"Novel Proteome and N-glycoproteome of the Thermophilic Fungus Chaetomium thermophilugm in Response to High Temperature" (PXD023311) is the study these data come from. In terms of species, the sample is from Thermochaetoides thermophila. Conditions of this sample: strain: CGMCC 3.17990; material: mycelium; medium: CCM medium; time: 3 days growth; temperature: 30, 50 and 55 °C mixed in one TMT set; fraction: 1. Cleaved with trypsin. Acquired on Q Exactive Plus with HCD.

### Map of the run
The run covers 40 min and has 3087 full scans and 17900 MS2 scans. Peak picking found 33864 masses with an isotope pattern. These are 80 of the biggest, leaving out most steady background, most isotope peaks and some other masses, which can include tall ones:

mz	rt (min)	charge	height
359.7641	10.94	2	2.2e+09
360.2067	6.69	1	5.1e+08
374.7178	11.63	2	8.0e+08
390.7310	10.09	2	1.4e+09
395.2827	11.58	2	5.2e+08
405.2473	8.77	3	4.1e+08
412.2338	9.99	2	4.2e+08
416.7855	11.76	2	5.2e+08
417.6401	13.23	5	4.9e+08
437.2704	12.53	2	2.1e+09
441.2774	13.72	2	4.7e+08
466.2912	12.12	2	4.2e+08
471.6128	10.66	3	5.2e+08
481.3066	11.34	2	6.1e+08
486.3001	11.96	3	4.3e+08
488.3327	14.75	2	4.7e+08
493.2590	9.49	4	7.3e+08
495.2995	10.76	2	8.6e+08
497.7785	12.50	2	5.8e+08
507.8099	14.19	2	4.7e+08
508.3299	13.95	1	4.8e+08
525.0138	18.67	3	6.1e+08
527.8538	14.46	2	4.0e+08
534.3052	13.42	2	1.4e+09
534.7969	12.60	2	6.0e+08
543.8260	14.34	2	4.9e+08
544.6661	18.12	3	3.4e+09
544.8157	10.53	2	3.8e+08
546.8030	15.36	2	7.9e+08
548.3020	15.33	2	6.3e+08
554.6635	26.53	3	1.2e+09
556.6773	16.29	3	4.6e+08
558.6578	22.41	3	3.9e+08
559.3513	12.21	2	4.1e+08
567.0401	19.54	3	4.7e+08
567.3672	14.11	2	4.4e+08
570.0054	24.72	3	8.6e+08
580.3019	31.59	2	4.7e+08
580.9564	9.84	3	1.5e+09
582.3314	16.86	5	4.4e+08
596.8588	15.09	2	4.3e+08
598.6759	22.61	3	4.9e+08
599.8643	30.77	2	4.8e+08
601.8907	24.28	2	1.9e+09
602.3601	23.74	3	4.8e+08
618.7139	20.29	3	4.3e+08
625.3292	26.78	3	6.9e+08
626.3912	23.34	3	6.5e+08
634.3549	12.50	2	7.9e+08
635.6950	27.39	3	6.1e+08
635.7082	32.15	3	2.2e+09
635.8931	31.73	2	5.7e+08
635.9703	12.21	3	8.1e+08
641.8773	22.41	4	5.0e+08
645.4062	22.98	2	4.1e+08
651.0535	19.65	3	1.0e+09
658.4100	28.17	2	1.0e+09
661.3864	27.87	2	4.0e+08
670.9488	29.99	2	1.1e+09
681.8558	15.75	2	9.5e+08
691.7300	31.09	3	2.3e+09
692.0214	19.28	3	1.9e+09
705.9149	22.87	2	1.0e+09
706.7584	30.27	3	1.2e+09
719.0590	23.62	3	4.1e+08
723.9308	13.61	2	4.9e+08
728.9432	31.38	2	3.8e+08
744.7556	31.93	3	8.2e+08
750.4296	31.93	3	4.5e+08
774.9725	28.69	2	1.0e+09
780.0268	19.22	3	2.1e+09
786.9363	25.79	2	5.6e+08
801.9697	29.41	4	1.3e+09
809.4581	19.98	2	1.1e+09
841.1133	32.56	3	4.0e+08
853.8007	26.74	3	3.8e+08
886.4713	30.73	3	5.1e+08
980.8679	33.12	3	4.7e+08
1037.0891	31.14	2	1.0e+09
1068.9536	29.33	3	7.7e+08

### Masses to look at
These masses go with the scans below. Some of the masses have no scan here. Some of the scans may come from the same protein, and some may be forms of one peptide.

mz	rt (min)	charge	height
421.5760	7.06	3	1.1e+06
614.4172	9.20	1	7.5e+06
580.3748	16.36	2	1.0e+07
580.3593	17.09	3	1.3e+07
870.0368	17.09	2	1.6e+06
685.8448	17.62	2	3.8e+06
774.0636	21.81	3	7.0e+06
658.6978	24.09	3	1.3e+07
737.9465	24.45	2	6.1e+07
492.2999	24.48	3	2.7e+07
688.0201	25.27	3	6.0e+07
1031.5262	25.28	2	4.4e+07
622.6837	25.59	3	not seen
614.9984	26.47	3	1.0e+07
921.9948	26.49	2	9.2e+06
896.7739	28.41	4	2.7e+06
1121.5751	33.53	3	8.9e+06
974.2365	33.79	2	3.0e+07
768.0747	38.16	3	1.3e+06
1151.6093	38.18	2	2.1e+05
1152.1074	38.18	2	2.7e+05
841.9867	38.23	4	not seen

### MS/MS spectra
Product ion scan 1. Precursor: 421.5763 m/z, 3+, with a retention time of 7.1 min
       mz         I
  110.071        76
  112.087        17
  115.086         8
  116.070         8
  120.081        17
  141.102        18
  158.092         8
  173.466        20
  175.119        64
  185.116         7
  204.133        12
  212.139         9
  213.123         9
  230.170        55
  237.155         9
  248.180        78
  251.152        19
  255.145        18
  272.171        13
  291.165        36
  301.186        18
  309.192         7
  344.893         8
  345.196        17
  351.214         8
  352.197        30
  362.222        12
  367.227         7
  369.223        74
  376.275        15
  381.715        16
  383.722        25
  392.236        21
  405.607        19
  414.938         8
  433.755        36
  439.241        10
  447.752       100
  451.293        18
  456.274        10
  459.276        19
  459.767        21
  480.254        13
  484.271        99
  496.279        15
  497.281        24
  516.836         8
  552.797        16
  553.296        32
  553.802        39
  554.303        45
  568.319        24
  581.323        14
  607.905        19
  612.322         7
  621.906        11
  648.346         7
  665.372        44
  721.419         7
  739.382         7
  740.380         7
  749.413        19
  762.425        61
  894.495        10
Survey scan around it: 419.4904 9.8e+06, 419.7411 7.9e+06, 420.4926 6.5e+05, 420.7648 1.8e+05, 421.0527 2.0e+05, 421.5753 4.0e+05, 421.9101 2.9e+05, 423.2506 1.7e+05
Fragment assignments: 175.119 -> y1 +R | 272.171 -> y2 +P | 369.223 -> y3 +P | 185.116 -> y3++ | 497.281 -> y4 +Q | 568.319 -> y5 +A | 665.372 -> y6 +P | 762.425 -> y7 +P | 381.715 -> y7++ | 459.767 -> y8++ +R | 345.196 -> b1 +[TMT6plex]-D | 251.152 -> b2++ +R | 383.722 -> b5++ +PPA | 894.495 -> b6 +Q | 447.752 -> b6++ | 496.279 -> b7++ +P | 158.092 -> y1-NH3 | 255.145 -> y2-NH3 | 351.214 -> y3-H2O | 352.197 -> y3-NH3 | 480.254 -> y4-NH3 | 648.346 -> y6-NH3 | 484.271 -> b2-NH3 | 581.323 -> b3-NH3 | 291.165 -> b3-NH3++ | 749.413 -> b5-NH3 | 439.241 -> b6-NH3++ | 112.087 -> imm. R-NH3 | 230.170 -> cleaved tag
Match: [TMT6plex]-DRPPAQPPR 0.99

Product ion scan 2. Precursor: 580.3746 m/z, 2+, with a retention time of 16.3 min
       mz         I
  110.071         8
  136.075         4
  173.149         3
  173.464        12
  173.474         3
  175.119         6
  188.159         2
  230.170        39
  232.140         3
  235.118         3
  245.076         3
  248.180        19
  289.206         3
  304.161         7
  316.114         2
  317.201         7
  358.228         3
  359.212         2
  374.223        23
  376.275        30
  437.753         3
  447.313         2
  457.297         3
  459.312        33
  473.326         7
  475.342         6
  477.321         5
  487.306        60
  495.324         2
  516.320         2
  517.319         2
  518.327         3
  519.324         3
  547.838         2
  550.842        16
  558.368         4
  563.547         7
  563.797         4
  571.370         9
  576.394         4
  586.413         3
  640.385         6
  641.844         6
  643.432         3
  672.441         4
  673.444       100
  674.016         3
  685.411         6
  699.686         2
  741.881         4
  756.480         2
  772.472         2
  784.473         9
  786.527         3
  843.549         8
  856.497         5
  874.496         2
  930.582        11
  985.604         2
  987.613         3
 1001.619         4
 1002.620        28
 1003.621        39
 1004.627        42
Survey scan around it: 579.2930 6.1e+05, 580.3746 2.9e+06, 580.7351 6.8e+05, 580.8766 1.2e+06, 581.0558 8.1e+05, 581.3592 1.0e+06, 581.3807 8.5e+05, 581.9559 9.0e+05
Fragment assignments: 376.275 -> y1 +K[TMT6plex] | 475.342 -> y2 +V | 576.394 -> y3 +T | 673.444 -> y4 +P | 786.527 -> y5 +I | 843.549 -> y6 +G | 317.201 -> b1 +[TMT6plex]-S | 374.223 -> b2 +G | 487.306 -> b3 +I | 685.411 -> b5 +PT | 784.473 -> b6 +V | 289.206 -> a1 | 459.312 -> a3 | 756.480 -> a6 | 571.370 -> prec-H2O++ | 230.170 -> cleaved tag
Match: [TMT6plex]-SGIPTVK[TMT6plex] 0.99

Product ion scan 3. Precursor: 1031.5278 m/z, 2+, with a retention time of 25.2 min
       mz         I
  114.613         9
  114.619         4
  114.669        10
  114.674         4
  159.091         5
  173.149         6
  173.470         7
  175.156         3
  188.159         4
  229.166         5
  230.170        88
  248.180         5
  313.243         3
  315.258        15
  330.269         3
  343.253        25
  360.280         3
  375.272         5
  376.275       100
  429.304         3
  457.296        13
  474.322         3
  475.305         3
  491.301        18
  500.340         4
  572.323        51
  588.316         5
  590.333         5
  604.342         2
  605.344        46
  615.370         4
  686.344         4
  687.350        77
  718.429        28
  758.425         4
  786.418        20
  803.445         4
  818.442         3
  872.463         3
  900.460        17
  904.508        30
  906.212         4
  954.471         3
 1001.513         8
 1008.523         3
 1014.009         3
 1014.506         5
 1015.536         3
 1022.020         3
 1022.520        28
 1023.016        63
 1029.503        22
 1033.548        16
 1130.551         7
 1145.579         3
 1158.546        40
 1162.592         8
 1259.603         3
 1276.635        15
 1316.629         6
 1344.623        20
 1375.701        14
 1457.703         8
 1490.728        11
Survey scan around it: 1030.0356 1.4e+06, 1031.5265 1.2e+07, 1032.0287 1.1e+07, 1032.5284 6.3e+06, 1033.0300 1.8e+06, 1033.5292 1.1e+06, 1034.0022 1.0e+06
Fragment assignments: 376.275 -> y1 +K[TMT6plex] | 491.301 -> y2 +D | 605.344 -> y3 +N | 718.429 -> y4 +I | 904.508 -> y5 +W | 1033.548 -> y6 +E | 1162.592 -> y7 +E | 1276.635 -> y8 +N | 1375.701 -> y9 +V | 1490.728 -> y10 +D | 343.253 -> b1 +[TMT6plex]-L | 457.296 -> b2 +N | 572.323 -> b3 +D | 687.350 -> b4 +D | 786.418 -> b5 +V | 900.460 -> b6 +N | 1029.503 -> b7 +E | 1158.546 -> b8 +E | 1344.623 -> b9 +W | 1457.703 -> b10 +I | 588.316 -> y3-NH3 | 1015.536 -> y6-H2O | 1259.603 -> y8-NH3 | 315.258 -> a1 | 429.304 -> a2 | 758.425 -> a5 | 872.463 -> a6 | 1001.513 -> a7 | 1130.551 -> a8 | 1316.629 -> a9 | 1022.520 -> prec-H2O++ | 1023.016 -> prec-NH3++ | 159.091 -> imm. W | 230.170 -> cleaved tag
Match: [TMT6plex]-LNDDVNEEWINDK[TMT6plex] 0.99

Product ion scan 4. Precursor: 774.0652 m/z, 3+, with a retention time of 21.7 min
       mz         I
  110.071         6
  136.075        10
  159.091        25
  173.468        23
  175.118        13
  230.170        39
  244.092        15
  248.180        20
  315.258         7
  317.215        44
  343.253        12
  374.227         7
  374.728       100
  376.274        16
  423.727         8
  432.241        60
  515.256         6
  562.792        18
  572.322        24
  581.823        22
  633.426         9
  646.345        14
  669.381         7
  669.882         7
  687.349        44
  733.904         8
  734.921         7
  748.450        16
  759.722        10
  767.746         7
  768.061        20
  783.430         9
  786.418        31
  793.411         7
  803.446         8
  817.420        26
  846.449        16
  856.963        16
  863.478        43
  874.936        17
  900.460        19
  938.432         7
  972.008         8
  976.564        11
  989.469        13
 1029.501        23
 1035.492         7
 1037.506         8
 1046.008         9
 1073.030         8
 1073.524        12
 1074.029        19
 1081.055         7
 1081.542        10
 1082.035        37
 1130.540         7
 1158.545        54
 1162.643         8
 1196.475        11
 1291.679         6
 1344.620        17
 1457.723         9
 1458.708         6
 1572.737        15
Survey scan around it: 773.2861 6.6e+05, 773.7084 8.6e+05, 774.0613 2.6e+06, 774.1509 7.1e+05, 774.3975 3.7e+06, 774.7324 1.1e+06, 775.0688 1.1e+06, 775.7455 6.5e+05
Against scan 3, this peptide measures about 258.13 Da heavier. Shared peaks include scan 3's b1, b3, b4, b5, b6, b7, b8 and b9. Moved by the same mass: that scan's y3 to 863.478 (y5 here), y4 to 976.564 (y6 here), y5 to 1162.643 (y7 here), y6 to 1291.679 (y8 here).
Fragment assignments: 175.118 -> y1 +R | 633.426 -> y3 +K[TMT6plex]T | 317.215 -> y3++ | 748.450 -> y4 +D | 374.728 -> y4++ | 863.478 -> y5 +N[Deamidated] | 432.241 -> y5++ | 976.564 -> y6 +I | 1162.643 -> y7 +W | 581.823 -> y7++ | 1291.679 -> y8 +E | 646.345 -> y8++ | 817.420 -> y11++ +VNE | 874.936 -> y12++ +D | 989.469 -> y14++ +ND | 343.253 -> b1 +[TMT6plex]-L | 572.322 -> b3 +ND | 687.349 -> b4 +D | 786.418 -> b5 +V | 900.460 -> b6 +N | 1029.501 -> b7 +E | 1158.545 -> b8 +E | 1344.620 -> b9 +W | 1572.737 -> b11 +IN[Deamidated] | 846.449 -> y5-NH3 | 423.727 -> y5-NH3++ | 315.258 -> a1 | 768.061 -> prec-H2O+++ | 244.092 -> internal-NE | 159.091 -> imm. W | 230.170 -> cleaved tag
Match: [TMT6plex]-LNDDVNEEWIN[Deamidated]DK[TMT6plex]TR 0.99

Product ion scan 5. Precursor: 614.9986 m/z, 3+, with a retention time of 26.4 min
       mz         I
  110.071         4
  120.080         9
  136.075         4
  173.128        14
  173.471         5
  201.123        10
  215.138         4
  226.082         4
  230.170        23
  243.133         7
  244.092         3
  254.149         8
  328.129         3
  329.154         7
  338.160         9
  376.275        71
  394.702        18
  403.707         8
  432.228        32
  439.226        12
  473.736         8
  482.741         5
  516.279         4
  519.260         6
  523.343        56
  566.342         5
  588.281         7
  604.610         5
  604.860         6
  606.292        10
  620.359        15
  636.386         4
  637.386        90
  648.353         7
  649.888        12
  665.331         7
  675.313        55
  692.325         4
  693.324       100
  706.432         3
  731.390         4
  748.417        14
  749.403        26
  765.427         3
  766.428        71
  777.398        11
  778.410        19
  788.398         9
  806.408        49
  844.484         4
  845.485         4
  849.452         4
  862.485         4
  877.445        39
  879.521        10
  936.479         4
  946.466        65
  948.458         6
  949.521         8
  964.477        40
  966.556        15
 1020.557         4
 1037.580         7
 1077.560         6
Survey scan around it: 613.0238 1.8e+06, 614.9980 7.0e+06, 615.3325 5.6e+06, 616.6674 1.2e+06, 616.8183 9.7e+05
Fragment assignments: 376.275 -> y1 +K[TMT6plex] | 523.343 -> y2 +F | 637.386 -> y3 +N | 766.428 -> y4 +E | 1037.580 -> y7 +ASL | 432.228 -> b2 +[TMT6plex]-SN[Deamidated] | 519.260 -> b3 +S | 606.292 -> b4 +S | 693.324 -> b5 +S | 806.408 -> b6 +I | 877.445 -> b7 +A | 964.477 -> b8 +S | 1077.560 -> b9 +L | 620.359 -> y3-NH3 | 748.417 -> y4-H2O | 749.403 -> y4-NH3 | 862.485 -> y5-NH3 | 949.521 -> y6-NH3 | 1020.557 -> y7-NH3 | 588.281 -> b4-H2O | 675.313 -> b5-H2O | 788.398 -> b6-H2O | 946.466 -> b8-H2O | 665.331 -> a5 | 778.410 -> a6 | 849.452 -> a7 | 936.479 -> a8 | 173.128 -> internal-SI-CO | 201.123 -> internal-SI | 215.138 -> internal-LE-CO | 226.082 -> internal-EN-H2O | 243.133 -> internal-LE | 244.092 -> internal-EN | 120.080 -> imm. F | 230.170 -> cleaved tag
Match: [TMT6plex]-SN[Deamidated]SSSIASLENFK[TMT6plex] 0.98

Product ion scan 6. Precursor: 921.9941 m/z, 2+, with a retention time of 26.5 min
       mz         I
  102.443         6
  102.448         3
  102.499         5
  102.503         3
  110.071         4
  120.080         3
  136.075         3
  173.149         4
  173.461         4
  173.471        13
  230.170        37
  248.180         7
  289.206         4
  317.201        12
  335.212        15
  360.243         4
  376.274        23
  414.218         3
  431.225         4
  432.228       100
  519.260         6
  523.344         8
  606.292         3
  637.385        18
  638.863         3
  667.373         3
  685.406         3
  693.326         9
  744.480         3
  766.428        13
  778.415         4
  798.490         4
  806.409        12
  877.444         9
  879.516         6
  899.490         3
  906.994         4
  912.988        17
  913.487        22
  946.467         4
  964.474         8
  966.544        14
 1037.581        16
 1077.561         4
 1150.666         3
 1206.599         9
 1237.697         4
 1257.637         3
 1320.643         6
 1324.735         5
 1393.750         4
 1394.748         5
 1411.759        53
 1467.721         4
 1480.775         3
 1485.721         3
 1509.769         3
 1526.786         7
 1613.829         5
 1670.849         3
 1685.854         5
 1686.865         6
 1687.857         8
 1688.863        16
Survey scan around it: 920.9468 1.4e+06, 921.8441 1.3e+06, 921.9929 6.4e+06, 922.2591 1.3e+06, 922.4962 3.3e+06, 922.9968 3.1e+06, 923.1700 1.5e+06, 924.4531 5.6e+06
The same neutral mass as scan 5, in a different charge state and at about the same time. The peaks in common include scan 5's b7, b8, b9, y1, y2, y3, y4 and y7.
Fragment assignments: 376.274 -> y1 +K[TMT6plex] | 523.344 -> y2 +F | 637.385 -> y3 +N | 766.428 -> y4 +E | 879.516 -> y5 +L | 966.544 -> y6 +S | 1037.581 -> y7 +A | 1150.666 -> y8 +I | 1237.697 -> y9 +S | 1324.735 -> y10 +S | 1411.759 -> y11 +S | 1526.786 -> y12 +N[Deamidated] | 317.201 -> b1 +[TMT6plex]-S | 432.228 -> b2 +N[Deamidated] | 519.260 -> b3 +S | 606.292 -> b4 +S | 693.326 -> b5 +S | 806.409 -> b6 +I | 877.444 -> b7 +A | 964.474 -> b8 +S | 1077.561 -> b9 +L | 1206.599 -> b10 +E | 1320.643 -> b11 +N | 1467.721 -> b12 +F | 1393.750 -> y11-H2O | 1509.769 -> y12-NH3 | 414.218 -> b2-H2O | 946.467 -> b8-H2O | 289.206 -> a1 | 778.415 -> a6 | 912.988 -> prec-H2O++ | 913.487 -> prec-NH3++ | 120.080 -> imm. F | 230.170 -> cleaved tag | 1394.748 -> y11-H2O M+1
Match: [TMT6plex]-SN[Deamidated]SSSIASLENFK[TMT6plex] 0.99

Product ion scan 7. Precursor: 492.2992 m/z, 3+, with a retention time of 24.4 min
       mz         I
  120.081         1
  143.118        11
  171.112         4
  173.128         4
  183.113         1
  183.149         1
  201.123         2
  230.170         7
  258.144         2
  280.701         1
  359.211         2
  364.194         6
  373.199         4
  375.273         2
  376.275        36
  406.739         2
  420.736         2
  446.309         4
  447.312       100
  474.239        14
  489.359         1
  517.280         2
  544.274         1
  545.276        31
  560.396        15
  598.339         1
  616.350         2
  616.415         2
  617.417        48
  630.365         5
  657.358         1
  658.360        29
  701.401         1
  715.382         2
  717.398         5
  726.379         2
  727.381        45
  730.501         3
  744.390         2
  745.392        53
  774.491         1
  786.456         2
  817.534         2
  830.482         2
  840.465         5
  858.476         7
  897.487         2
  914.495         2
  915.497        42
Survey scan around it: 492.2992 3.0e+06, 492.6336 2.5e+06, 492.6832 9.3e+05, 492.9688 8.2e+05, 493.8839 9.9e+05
Fragment assignments: 376.275 -> y1 +K[TMT6plex] | 447.312 -> y2 +A | 560.396 -> y3 +I | 280.701 -> y3++ | 617.417 -> y4 +G | 730.501 -> y5 +L | 817.534 -> y6 +S | 359.211 -> b1 +[TMT6plex]-E | 474.239 -> b2 +D | 545.276 -> b3 +A | 658.360 -> b4 +L | 745.392 -> b5 +S | 858.476 -> b6 +L | 915.497 -> b7 +G | 727.381 -> b5-H2O | 840.465 -> b6-H2O | 897.487 -> b7-H2O | 517.280 -> a3 | 630.365 -> a4 | 717.398 -> a5 | 830.482 -> a6 | 143.118 -> internal-LG-CO | 171.112 -> internal-LG | 173.128 -> internal-LS-CO | 183.113 -> internal-LS-H2O | 201.123 -> internal-LS | 258.144 -> internal-SLG | 230.170 -> cleaved tag
Match: [TMT6plex]-EDALSLGIAK[TMT6plex] 0.99

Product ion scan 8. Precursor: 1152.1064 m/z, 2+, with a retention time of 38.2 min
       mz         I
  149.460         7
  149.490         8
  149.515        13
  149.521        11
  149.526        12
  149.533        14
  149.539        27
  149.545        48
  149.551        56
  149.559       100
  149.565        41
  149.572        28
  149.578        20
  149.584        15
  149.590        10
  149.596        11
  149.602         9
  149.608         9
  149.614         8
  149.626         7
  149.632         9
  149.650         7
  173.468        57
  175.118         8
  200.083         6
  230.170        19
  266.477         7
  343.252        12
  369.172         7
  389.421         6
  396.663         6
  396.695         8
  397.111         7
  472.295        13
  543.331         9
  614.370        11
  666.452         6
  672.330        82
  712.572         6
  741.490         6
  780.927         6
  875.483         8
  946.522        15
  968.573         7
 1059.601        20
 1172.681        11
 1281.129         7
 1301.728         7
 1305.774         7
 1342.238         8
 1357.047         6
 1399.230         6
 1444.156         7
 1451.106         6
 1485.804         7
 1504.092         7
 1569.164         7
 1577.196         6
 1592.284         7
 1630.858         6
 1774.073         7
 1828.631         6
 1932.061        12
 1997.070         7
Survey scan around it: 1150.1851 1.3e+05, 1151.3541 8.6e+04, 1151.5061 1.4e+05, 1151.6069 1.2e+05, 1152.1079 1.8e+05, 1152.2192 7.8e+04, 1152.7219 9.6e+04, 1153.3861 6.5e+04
Fragment assignments: 175.118 -> y1 +R | 672.330 -> y6 | 343.252 -> b1 +[TMT6plex]-I | 472.295 -> b2 +E | 543.331 -> b3 +A | 614.370 -> b4 +A | 875.483 -> b6 +FN | 946.522 -> b7 +A | 1059.601 -> b8 +L | 1172.681 -> b9 +L | 1301.728 -> b10 +E | 230.170 -> cleaved tag
Match: [TMT6plex]-IEAAFNALLELTDPEAAER via the M+1 peak 0.99

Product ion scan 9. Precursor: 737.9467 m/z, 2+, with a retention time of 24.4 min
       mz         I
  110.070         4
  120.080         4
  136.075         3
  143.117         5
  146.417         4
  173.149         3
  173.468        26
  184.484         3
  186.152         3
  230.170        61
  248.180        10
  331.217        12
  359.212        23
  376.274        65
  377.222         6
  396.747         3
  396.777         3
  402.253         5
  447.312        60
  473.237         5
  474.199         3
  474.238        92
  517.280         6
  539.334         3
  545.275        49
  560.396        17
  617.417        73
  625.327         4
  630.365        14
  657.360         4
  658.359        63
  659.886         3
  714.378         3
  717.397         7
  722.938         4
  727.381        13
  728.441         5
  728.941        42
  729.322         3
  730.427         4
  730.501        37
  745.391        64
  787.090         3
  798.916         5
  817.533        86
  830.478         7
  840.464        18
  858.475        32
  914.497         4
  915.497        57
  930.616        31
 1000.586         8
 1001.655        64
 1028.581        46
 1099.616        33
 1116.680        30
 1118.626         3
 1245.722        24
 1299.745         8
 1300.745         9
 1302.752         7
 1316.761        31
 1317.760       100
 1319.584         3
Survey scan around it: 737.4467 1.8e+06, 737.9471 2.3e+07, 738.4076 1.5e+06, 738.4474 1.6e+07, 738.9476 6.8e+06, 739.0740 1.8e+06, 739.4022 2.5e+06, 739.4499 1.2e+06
Same neutral mass as scan 7, in a different charge state and at about the same time. Shared peaks include that scan's b6, b7, y1, y2, y3, y4, y5 and y6.
Fragment assignments: 376.274 -> y1 +K[TMT6plex] | 447.312 -> y2 +A | 560.396 -> y3 +I | 617.417 -> y4 +G | 730.501 -> y5 +L | 817.533 -> y6 +S | 930.616 -> y7 +L | 1001.655 -> y8 +A | 1116.680 -> y9 +D | 359.212 -> b1 +[TMT6plex]-E | 474.238 -> b2 +D | 545.275 -> b3 +A | 658.359 -> b4 +L | 745.391 -> b5 +S | 858.475 -> b6 +L | 915.497 -> b7 +G | 1028.581 -> b8 +I | 1099.616 -> b9 +A | 727.381 -> b5-H2O | 840.464 -> b6-H2O | 331.217 -> a1 | 517.280 -> a3 | 630.365 -> a4 | 717.397 -> a5 | 830.478 -> a6 | 1000.586 -> a8 | 728.941 -> prec-H2O++ | 230.170 -> cleaved tag
Match: [TMT6plex]-EDALSLGIAK[TMT6plex] 0.99

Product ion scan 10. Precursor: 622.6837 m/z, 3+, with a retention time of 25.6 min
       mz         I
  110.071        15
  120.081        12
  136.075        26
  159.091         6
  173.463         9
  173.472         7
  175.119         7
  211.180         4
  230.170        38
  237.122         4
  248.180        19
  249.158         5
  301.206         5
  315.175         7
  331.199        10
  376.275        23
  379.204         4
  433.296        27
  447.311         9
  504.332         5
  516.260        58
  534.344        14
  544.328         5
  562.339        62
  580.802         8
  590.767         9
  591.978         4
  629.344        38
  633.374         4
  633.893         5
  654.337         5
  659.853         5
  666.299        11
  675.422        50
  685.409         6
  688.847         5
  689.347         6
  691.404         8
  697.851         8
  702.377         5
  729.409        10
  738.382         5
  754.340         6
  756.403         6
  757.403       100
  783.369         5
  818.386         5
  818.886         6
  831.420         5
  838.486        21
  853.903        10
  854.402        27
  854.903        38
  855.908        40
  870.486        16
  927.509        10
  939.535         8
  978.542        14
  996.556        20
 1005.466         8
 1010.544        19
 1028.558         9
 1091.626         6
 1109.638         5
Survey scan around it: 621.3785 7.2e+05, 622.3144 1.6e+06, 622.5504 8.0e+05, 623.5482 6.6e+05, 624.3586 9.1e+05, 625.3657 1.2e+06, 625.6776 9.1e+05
Fragment assignments: 376.275 -> y1 +K[TMT6plex] | 562.339 -> y2 +E[Carbamidomethyl] | 675.422 -> y3 +L | 838.486 -> y4 +Y | 939.535 -> y5 +T | 996.556 -> y6 +G | 1109.638 -> y7 +I | 516.260 -> b3 +[TMT6plex]-GND | 629.344 -> b4 +L | 757.403 -> b5 +Q | 870.486 -> b6 +I | 927.509 -> b7 +G | 1028.558 -> b8 +T | 544.328 -> y2-H2O | 978.542 -> y6-H2O | 1091.626 -> y7-H2O | 1010.544 -> b8-H2O | 729.409 -> a5 | 136.075 -> imm. Y | 230.170 -> cleaved tag
Match: [TMT6plex]-GNDLQIGTYLE[Carbamidomethyl]K[TMT6plex] 0.90

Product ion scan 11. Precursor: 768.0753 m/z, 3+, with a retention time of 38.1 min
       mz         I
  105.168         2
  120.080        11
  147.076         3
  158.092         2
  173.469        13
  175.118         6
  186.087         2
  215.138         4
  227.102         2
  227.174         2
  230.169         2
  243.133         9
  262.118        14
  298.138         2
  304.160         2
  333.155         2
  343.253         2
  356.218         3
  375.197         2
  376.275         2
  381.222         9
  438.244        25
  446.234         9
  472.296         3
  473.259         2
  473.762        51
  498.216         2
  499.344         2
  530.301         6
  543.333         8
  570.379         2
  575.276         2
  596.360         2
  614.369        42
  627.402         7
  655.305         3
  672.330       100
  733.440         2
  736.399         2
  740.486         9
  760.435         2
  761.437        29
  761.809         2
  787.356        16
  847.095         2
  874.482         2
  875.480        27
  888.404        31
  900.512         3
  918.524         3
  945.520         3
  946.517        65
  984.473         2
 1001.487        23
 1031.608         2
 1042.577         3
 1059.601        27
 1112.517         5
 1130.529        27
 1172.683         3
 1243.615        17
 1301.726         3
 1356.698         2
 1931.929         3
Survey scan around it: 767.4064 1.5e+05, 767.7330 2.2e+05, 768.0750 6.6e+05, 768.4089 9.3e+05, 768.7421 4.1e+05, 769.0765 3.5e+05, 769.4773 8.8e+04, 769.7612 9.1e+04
Fragment assignments: 175.118 -> y1 +R | 304.160 -> y2 +E | 375.197 -> y3 +A | 446.234 -> y4 +A | 575.276 -> y5 +E | 672.330 -> y6 +P | 787.356 -> y7 +D | 888.404 -> y8 +T | 1001.487 -> y9 +L | 1130.529 -> y10 +E | 1243.615 -> y11 +L | 1356.698 -> y12 +L | 343.253 -> b1 +[TMT6plex]-I | 472.296 -> b2 +E | 543.333 -> b3 +A | 614.369 -> b4 +A | 761.437 -> b5 +F | 875.480 -> b6 +N | 946.517 -> b7 +A | 1059.601 -> b8 +L | 1172.683 -> b9 +L | 1301.726 -> b10 +E | 158.092 -> y1-NH3 | 655.305 -> y6-NH3 | 1112.517 -> y10-H2O | 596.360 -> b4-H2O | 1042.577 -> b8-NH3 | 733.440 -> a5 | 918.524 -> a7 | 1031.608 -> a8 | 186.087 -> internal-NA | 215.138 -> internal-LT | 227.102 -> internal-PE | 227.174 -> internal-LL | 243.133 -> internal-LE | 262.118 -> internal-FN | 298.138 -> internal-PEA | 333.155 -> internal-AFN | 356.218 -> internal-LLE | 498.216 -> internal-PEAAE | 120.080 -> imm. F | 230.169 -> cleaved tag
Match: [TMT6plex]-IEAAFNALLELTDPEAAER 0.99

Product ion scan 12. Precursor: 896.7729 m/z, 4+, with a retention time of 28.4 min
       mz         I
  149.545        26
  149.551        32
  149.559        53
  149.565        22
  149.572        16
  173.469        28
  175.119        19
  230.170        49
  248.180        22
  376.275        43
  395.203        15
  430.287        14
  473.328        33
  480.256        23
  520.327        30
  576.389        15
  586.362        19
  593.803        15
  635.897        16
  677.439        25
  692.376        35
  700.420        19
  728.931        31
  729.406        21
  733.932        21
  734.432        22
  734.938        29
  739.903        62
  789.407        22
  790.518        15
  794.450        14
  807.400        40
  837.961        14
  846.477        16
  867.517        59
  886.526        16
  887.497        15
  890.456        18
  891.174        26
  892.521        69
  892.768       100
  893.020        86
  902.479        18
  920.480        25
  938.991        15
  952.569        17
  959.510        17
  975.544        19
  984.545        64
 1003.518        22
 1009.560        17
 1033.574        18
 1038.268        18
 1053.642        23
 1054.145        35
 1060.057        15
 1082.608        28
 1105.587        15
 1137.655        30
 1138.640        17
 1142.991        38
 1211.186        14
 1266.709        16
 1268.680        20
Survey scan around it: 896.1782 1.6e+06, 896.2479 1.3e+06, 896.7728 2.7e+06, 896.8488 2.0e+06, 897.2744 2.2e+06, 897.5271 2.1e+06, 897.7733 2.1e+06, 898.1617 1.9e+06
Fragment assignments: 175.119 -> y1 +R | 887.497 -> y8 | 984.545 -> y9 +P | 1053.642 -> y17++ | 952.569 -> y21+++ | 729.406 -> b4 | 739.903 -> b8++ | 867.517 -> b16+++ | 892.521 -> prec-NH3++++ | 230.170 -> cleaved tag | 892.768 -> prec-NH3++++ M+1 | 893.020 -> prec-NH3++++ M+2 | 1054.145 -> y17++ M+1
Match: [TMT6plex]-VREDYK[TMT6plex]NDVLTPQLIK[TMT6plex]PAITEALNR 0.60

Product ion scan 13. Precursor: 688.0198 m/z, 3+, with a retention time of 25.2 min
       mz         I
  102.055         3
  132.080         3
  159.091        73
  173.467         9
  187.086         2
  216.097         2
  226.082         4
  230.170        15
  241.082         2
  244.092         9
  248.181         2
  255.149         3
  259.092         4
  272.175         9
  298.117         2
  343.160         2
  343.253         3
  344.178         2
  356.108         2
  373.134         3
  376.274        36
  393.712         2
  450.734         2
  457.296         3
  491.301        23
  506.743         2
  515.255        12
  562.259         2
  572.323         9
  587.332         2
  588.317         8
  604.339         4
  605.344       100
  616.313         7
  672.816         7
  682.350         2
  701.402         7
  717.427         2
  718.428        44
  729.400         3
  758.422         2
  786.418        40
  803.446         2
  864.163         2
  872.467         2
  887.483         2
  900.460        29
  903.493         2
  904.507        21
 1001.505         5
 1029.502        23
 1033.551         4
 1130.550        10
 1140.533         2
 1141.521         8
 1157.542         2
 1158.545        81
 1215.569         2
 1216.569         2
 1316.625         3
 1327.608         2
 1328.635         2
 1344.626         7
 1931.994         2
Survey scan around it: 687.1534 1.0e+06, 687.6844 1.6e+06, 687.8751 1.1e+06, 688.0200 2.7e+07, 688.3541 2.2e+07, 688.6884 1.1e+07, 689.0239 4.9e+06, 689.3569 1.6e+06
Same neutral mass as scan 3, at another charge and at about the same time. Recurring here: scan 3's b8, b9, y1, y2, y3, y4, y5 and y6.
Fragment assignments: 376.274 -> y1 +K[TMT6plex] | 491.301 -> y2 +D | 605.344 -> y3 +N | 718.428 -> y4 +I | 904.507 -> y5 +W | 1033.551 -> y6 +E | 343.253 -> b1 +[TMT6plex]-L | 457.296 -> b2 +N | 572.323 -> b3 +D | 786.418 -> b5 +DV | 900.460 -> b6 +N | 1029.502 -> b7 +E | 1158.545 -> b8 +E | 1344.626 -> b9 +W | 587.332 -> y3-H2O | 588.317 -> y3-NH3 | 701.402 -> y4-NH3 | 887.483 -> y5-NH3 | 1140.533 -> b8-H2O | 1141.521 -> b8-NH3 | 1327.608 -> b9-NH3 | 758.422 -> a5 | 872.467 -> a6 | 1001.505 -> a7 | 1130.550 -> a8 | 1316.625 -> a9 | 682.350 -> prec-NH3+++ | 216.097 -> internal-NE-CO | 226.082 -> internal-NE-H2O | 241.082 -> internal-EE-H2O | 244.092 -> internal-NE | 259.092 -> internal-EE | 343.160 -> internal-VNE | 373.134 -> internal-NEE | 102.055 -> imm. E | 159.091 -> imm. W | 230.170 -> cleaved tag
Match: [TMT6plex]-LNDDVNEEWINDK[TMT6plex] 0.99

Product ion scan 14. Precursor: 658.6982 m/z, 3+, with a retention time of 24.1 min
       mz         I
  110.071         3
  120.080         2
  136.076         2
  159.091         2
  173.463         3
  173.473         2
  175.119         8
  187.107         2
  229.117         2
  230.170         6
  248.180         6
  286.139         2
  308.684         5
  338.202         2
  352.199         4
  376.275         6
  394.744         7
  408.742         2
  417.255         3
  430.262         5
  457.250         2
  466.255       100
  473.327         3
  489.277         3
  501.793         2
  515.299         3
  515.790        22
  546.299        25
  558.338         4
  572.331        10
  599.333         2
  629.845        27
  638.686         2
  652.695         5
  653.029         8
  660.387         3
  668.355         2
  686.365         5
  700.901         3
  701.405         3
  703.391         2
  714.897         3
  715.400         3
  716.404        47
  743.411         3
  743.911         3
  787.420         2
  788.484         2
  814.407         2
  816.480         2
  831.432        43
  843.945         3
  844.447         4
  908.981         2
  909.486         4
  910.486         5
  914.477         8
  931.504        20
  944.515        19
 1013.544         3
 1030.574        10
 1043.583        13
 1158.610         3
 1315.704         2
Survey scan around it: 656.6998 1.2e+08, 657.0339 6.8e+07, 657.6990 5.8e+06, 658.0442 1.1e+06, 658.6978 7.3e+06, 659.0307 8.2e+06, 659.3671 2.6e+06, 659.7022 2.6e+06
Fragment assignments: 175.119 -> y1 +R | 489.277 -> y4 +SNI | 546.299 -> y5 +G | 716.404 -> y7 +GL | 831.432 -> y8 +D | 944.515 -> y9 +L | 1043.583 -> y10 +V | 1158.610 -> y11 +D | 308.684 -> b3++ +[TMT6plex]-RTE | 703.391 -> b4 +S | 352.199 -> b4++ | 816.480 -> b5 +I | 408.742 -> b5++ | 931.504 -> b6 +D | 466.255 -> b6++ | 1030.574 -> b7 +V | 515.790 -> b7++ | 572.331 -> b8++ +L | 629.845 -> b9++ +D | 1315.704 -> b10 +G | 714.897 -> b11++ +L | 743.411 -> b12++ +G | 843.945 -> b14++ +SN | 814.407 -> y8-NH3 | 599.333 -> b3-NH3 | 686.365 -> b4-NH3 | 914.477 -> b6-NH3 | 457.250 -> b6-H2O++ | 1013.544 -> b7-NH3 | 788.484 -> a5 | 652.695 -> prec-H2O+++ | 653.029 -> prec-NH3+++ | 229.117 -> internal-ID | 286.139 -> internal-LDG | 230.170 -> cleaved tag | 715.400 -> b11++ M+1 | 743.911 -> b12++ M+1 | 844.447 -> b14++ M+1
Match: [TMT6plex]-RTESIDVLDGLGSNIR 0.99

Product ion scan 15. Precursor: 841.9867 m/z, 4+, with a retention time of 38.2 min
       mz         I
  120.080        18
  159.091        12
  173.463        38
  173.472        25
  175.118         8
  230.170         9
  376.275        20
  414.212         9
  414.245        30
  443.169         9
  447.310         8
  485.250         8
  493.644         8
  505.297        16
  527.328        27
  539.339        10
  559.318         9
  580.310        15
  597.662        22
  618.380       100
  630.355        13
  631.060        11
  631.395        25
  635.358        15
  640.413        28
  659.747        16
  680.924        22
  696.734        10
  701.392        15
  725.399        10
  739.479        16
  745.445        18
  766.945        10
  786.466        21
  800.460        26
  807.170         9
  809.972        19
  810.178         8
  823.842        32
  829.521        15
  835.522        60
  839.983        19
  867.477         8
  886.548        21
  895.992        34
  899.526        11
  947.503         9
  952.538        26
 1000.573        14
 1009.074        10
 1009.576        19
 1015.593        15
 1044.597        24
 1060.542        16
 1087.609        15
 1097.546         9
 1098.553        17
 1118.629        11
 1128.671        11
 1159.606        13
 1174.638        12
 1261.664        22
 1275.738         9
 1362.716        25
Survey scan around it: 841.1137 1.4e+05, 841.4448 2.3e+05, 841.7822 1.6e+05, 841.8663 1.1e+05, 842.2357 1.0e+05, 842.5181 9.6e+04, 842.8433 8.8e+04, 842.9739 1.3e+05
Fragment assignments: 175.118 -> y1 +R | 414.245 -> y4 +PAA | 527.328 -> y5 +L | 640.413 -> y6 +L | 739.479 -> y7 +V | 886.548 -> y8 +F | 1015.593 -> y9 +E | 1128.671 -> y10 +I | 1275.738 -> y11 +F | 631.395 -> b8++ | 680.924 -> b9++ +V | 745.445 -> b10++ +E | 809.972 -> b11++ +E | 867.477 -> b12++ +N[Deamidated] | 895.992 -> b13++ +G | 597.662 -> b13+++ | 952.538 -> b14++ +L | 635.358 -> b14+++ | 1009.074 -> b15++ +L | 1044.597 -> b16++ +A | 696.734 -> b16+++ | 1000.573 -> b15-NH3++ | 120.080 -> imm. F | 230.170 -> cleaved tag | 1009.576 -> b15++ M+1
Match: [TMT6plex]-K[TMT6plex]AHAAPQVVEEN[Deamidated]GLLAFIEFVLLPAAR via the M+2 peak 0.90

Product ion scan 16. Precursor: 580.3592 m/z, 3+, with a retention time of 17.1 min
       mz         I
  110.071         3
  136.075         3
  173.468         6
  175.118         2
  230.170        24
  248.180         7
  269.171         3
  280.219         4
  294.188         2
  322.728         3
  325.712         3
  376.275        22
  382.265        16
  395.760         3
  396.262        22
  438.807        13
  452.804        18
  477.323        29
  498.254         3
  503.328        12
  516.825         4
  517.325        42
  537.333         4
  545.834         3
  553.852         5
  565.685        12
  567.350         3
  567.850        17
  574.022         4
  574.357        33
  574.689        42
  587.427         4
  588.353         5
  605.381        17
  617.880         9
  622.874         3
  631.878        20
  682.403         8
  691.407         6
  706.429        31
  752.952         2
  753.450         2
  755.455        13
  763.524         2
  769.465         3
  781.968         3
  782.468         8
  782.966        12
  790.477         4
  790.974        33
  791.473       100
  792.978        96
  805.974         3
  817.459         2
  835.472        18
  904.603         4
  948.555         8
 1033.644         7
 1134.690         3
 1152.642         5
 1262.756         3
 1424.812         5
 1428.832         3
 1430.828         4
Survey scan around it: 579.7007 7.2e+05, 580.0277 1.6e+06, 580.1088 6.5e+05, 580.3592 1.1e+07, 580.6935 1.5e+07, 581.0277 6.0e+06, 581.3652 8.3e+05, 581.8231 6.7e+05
Fragment assignments: 376.275 -> y1 +K[TMT6plex] | 477.323 -> y2 +T | 605.381 -> y3 +Q | 706.429 -> y4 +T | 835.472 -> y5 +E | 948.555 -> y6 +L | 1152.642 -> y8 +GF | 587.427 -> b1 +[TMT6plex]-K[TMT6plex] | 322.728 -> b2++ +G | 396.262 -> b3++ +F | 904.603 -> b4 +L | 452.804 -> b4++ | 1033.644 -> b5 +E | 517.325 -> b5++ | 1134.690 -> b6 +T | 567.850 -> b6++ | 1262.756 -> b7 +Q | 631.878 -> b7++ | 682.403 -> b8++ +T | 588.353 -> y3-NH3 | 294.188 -> y3-H2O++ | 817.459 -> y5-H2O | 622.874 -> b7-H2O++ | 763.524 -> a3 | 574.357 -> prec-H2O+++ | 574.689 -> prec-NH3+++ | 230.170 -> cleaved tag
Match: [TMT6plex]-K[TMT6plex]GFLETQTK[TMT6plex] 0.99

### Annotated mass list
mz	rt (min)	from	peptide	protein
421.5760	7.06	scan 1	[TMT6plex]-DRPPAQPPR	Cyclin dependent-like protein (G0RZD3)
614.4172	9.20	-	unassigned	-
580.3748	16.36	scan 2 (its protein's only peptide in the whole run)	[TMT6plex]-SGIPTVK[TMT6plex]	Rhamnogalacturonate lyase (G0S9N0) (rests on one peptide)
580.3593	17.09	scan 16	[TMT6plex]-K[TMT6plex]GFLETQTK[TMT6plex]	Cyclin dependent-like protein (G0RZD3)
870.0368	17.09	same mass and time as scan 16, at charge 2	[TMT6plex]-K[TMT6plex]GFLETQTK[TMT6plex]	Cyclin dependent-like protein (G0RZD3)
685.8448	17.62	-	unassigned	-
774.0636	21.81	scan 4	[TMT6plex]-LNDDVNEEWIN[Deamidated]DK[TMT6plex]TR	NADH-ubiquinone oxidoreductase 78 kDa subunit, mitochondrial (G0RYA1)
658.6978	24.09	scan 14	[TMT6plex]-RTESIDVLDGLGSNIR	NADH-ubiquinone oxidoreductase 78 kDa subunit, mitochondrial (G0RYA1)
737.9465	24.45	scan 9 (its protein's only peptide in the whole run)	[TMT6plex]-EDALSLGIAK[TMT6plex]	Endo-1,3(4)-beta-glucanase-like protein (G0SDK5) (rests on one peptide)
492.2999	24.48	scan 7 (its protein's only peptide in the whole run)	[TMT6plex]-EDALSLGIAK[TMT6plex]	Endo-1,3(4)-beta-glucanase-like protein (G0SDK5) (rests on one peptide)
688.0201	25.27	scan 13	[TMT6plex]-LNDDVNEEWINDK[TMT6plex]	NADH-ubiquinone oxidoreductase 78 kDa subunit, mitochondrial (G0RYA1)
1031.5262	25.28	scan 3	[TMT6plex]-LNDDVNEEWINDK[TMT6plex]	NADH-ubiquinone oxidoreductase 78 kDa subunit, mitochondrial (G0RYA1)
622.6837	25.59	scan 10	[TMT6plex]-GNDLQIGTYLE[Carbamidomethyl]K[TMT6plex]	NADH-ubiquinone oxidoreductase 78 kDa subunit, mitochondrial (G0RYA1)
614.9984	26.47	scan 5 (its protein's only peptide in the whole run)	[TMT6plex]-SN[Deamidated]SSSIASLENFK[TMT6plex]	Hyaluronan/mRNA-binding protein domain-containing protein (G0SEB7) (rests on one peptide)
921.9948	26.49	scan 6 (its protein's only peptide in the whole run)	[TMT6plex]-SN[Deamidated]SSSIASLENFK[TMT6plex]	Hyaluronan/mRNA-binding protein domain-containing protein (G0SEB7) (rests on one peptide)
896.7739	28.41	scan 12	[TMT6plex]-VREDYK[TMT6plex]NDVLTPQLIK[TMT6plex]PAITEALNR (uncertain)	Tyrosine--tRNA ligase (G0S9B8), if the peptide is right
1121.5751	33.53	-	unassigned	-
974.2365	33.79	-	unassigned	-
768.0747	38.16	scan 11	[TMT6plex]-IEAAFNALLELTDPEAAER	Cyclin dependent-like protein (G0RZD3)
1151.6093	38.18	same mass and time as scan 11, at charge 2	[TMT6plex]-IEAAFNALLELTDPEAAER	Cyclin dependent-like protein (G0RZD3)
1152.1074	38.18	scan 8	[TMT6plex]-IEAAFNALLELTDPEAAER via the M+1 peak	Cyclin dependent-like protein (G0RZD3)
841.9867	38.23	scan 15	[TMT6plex]-K[TMT6plex]AHAAPQVVEEN[Deamidated]GLLAFIEFVLLPAAR via the M+2 peak	Tyrosine--tRNA ligase (G0S9B8)

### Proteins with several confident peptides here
- Scans 1, 8, 11 and 16: 3 peptides of Cyclin dependent-like protein (CTHT_0002560, G0RZD3, Chaetomium thermophilum). These scans cover residues 100-127 and 214-222 of its 1576 residues.
- Scans 3, 4, 10, 13 and 14: 4 peptides of NADH-ubiquinone oxidoreductase 78 kDa subunit, mitochondrial (CTHT_0005960, G0RYA1, Chaetomium thermophilum). These scans cover residues 213-224, 259-274 and 289-303 of its 750 residues.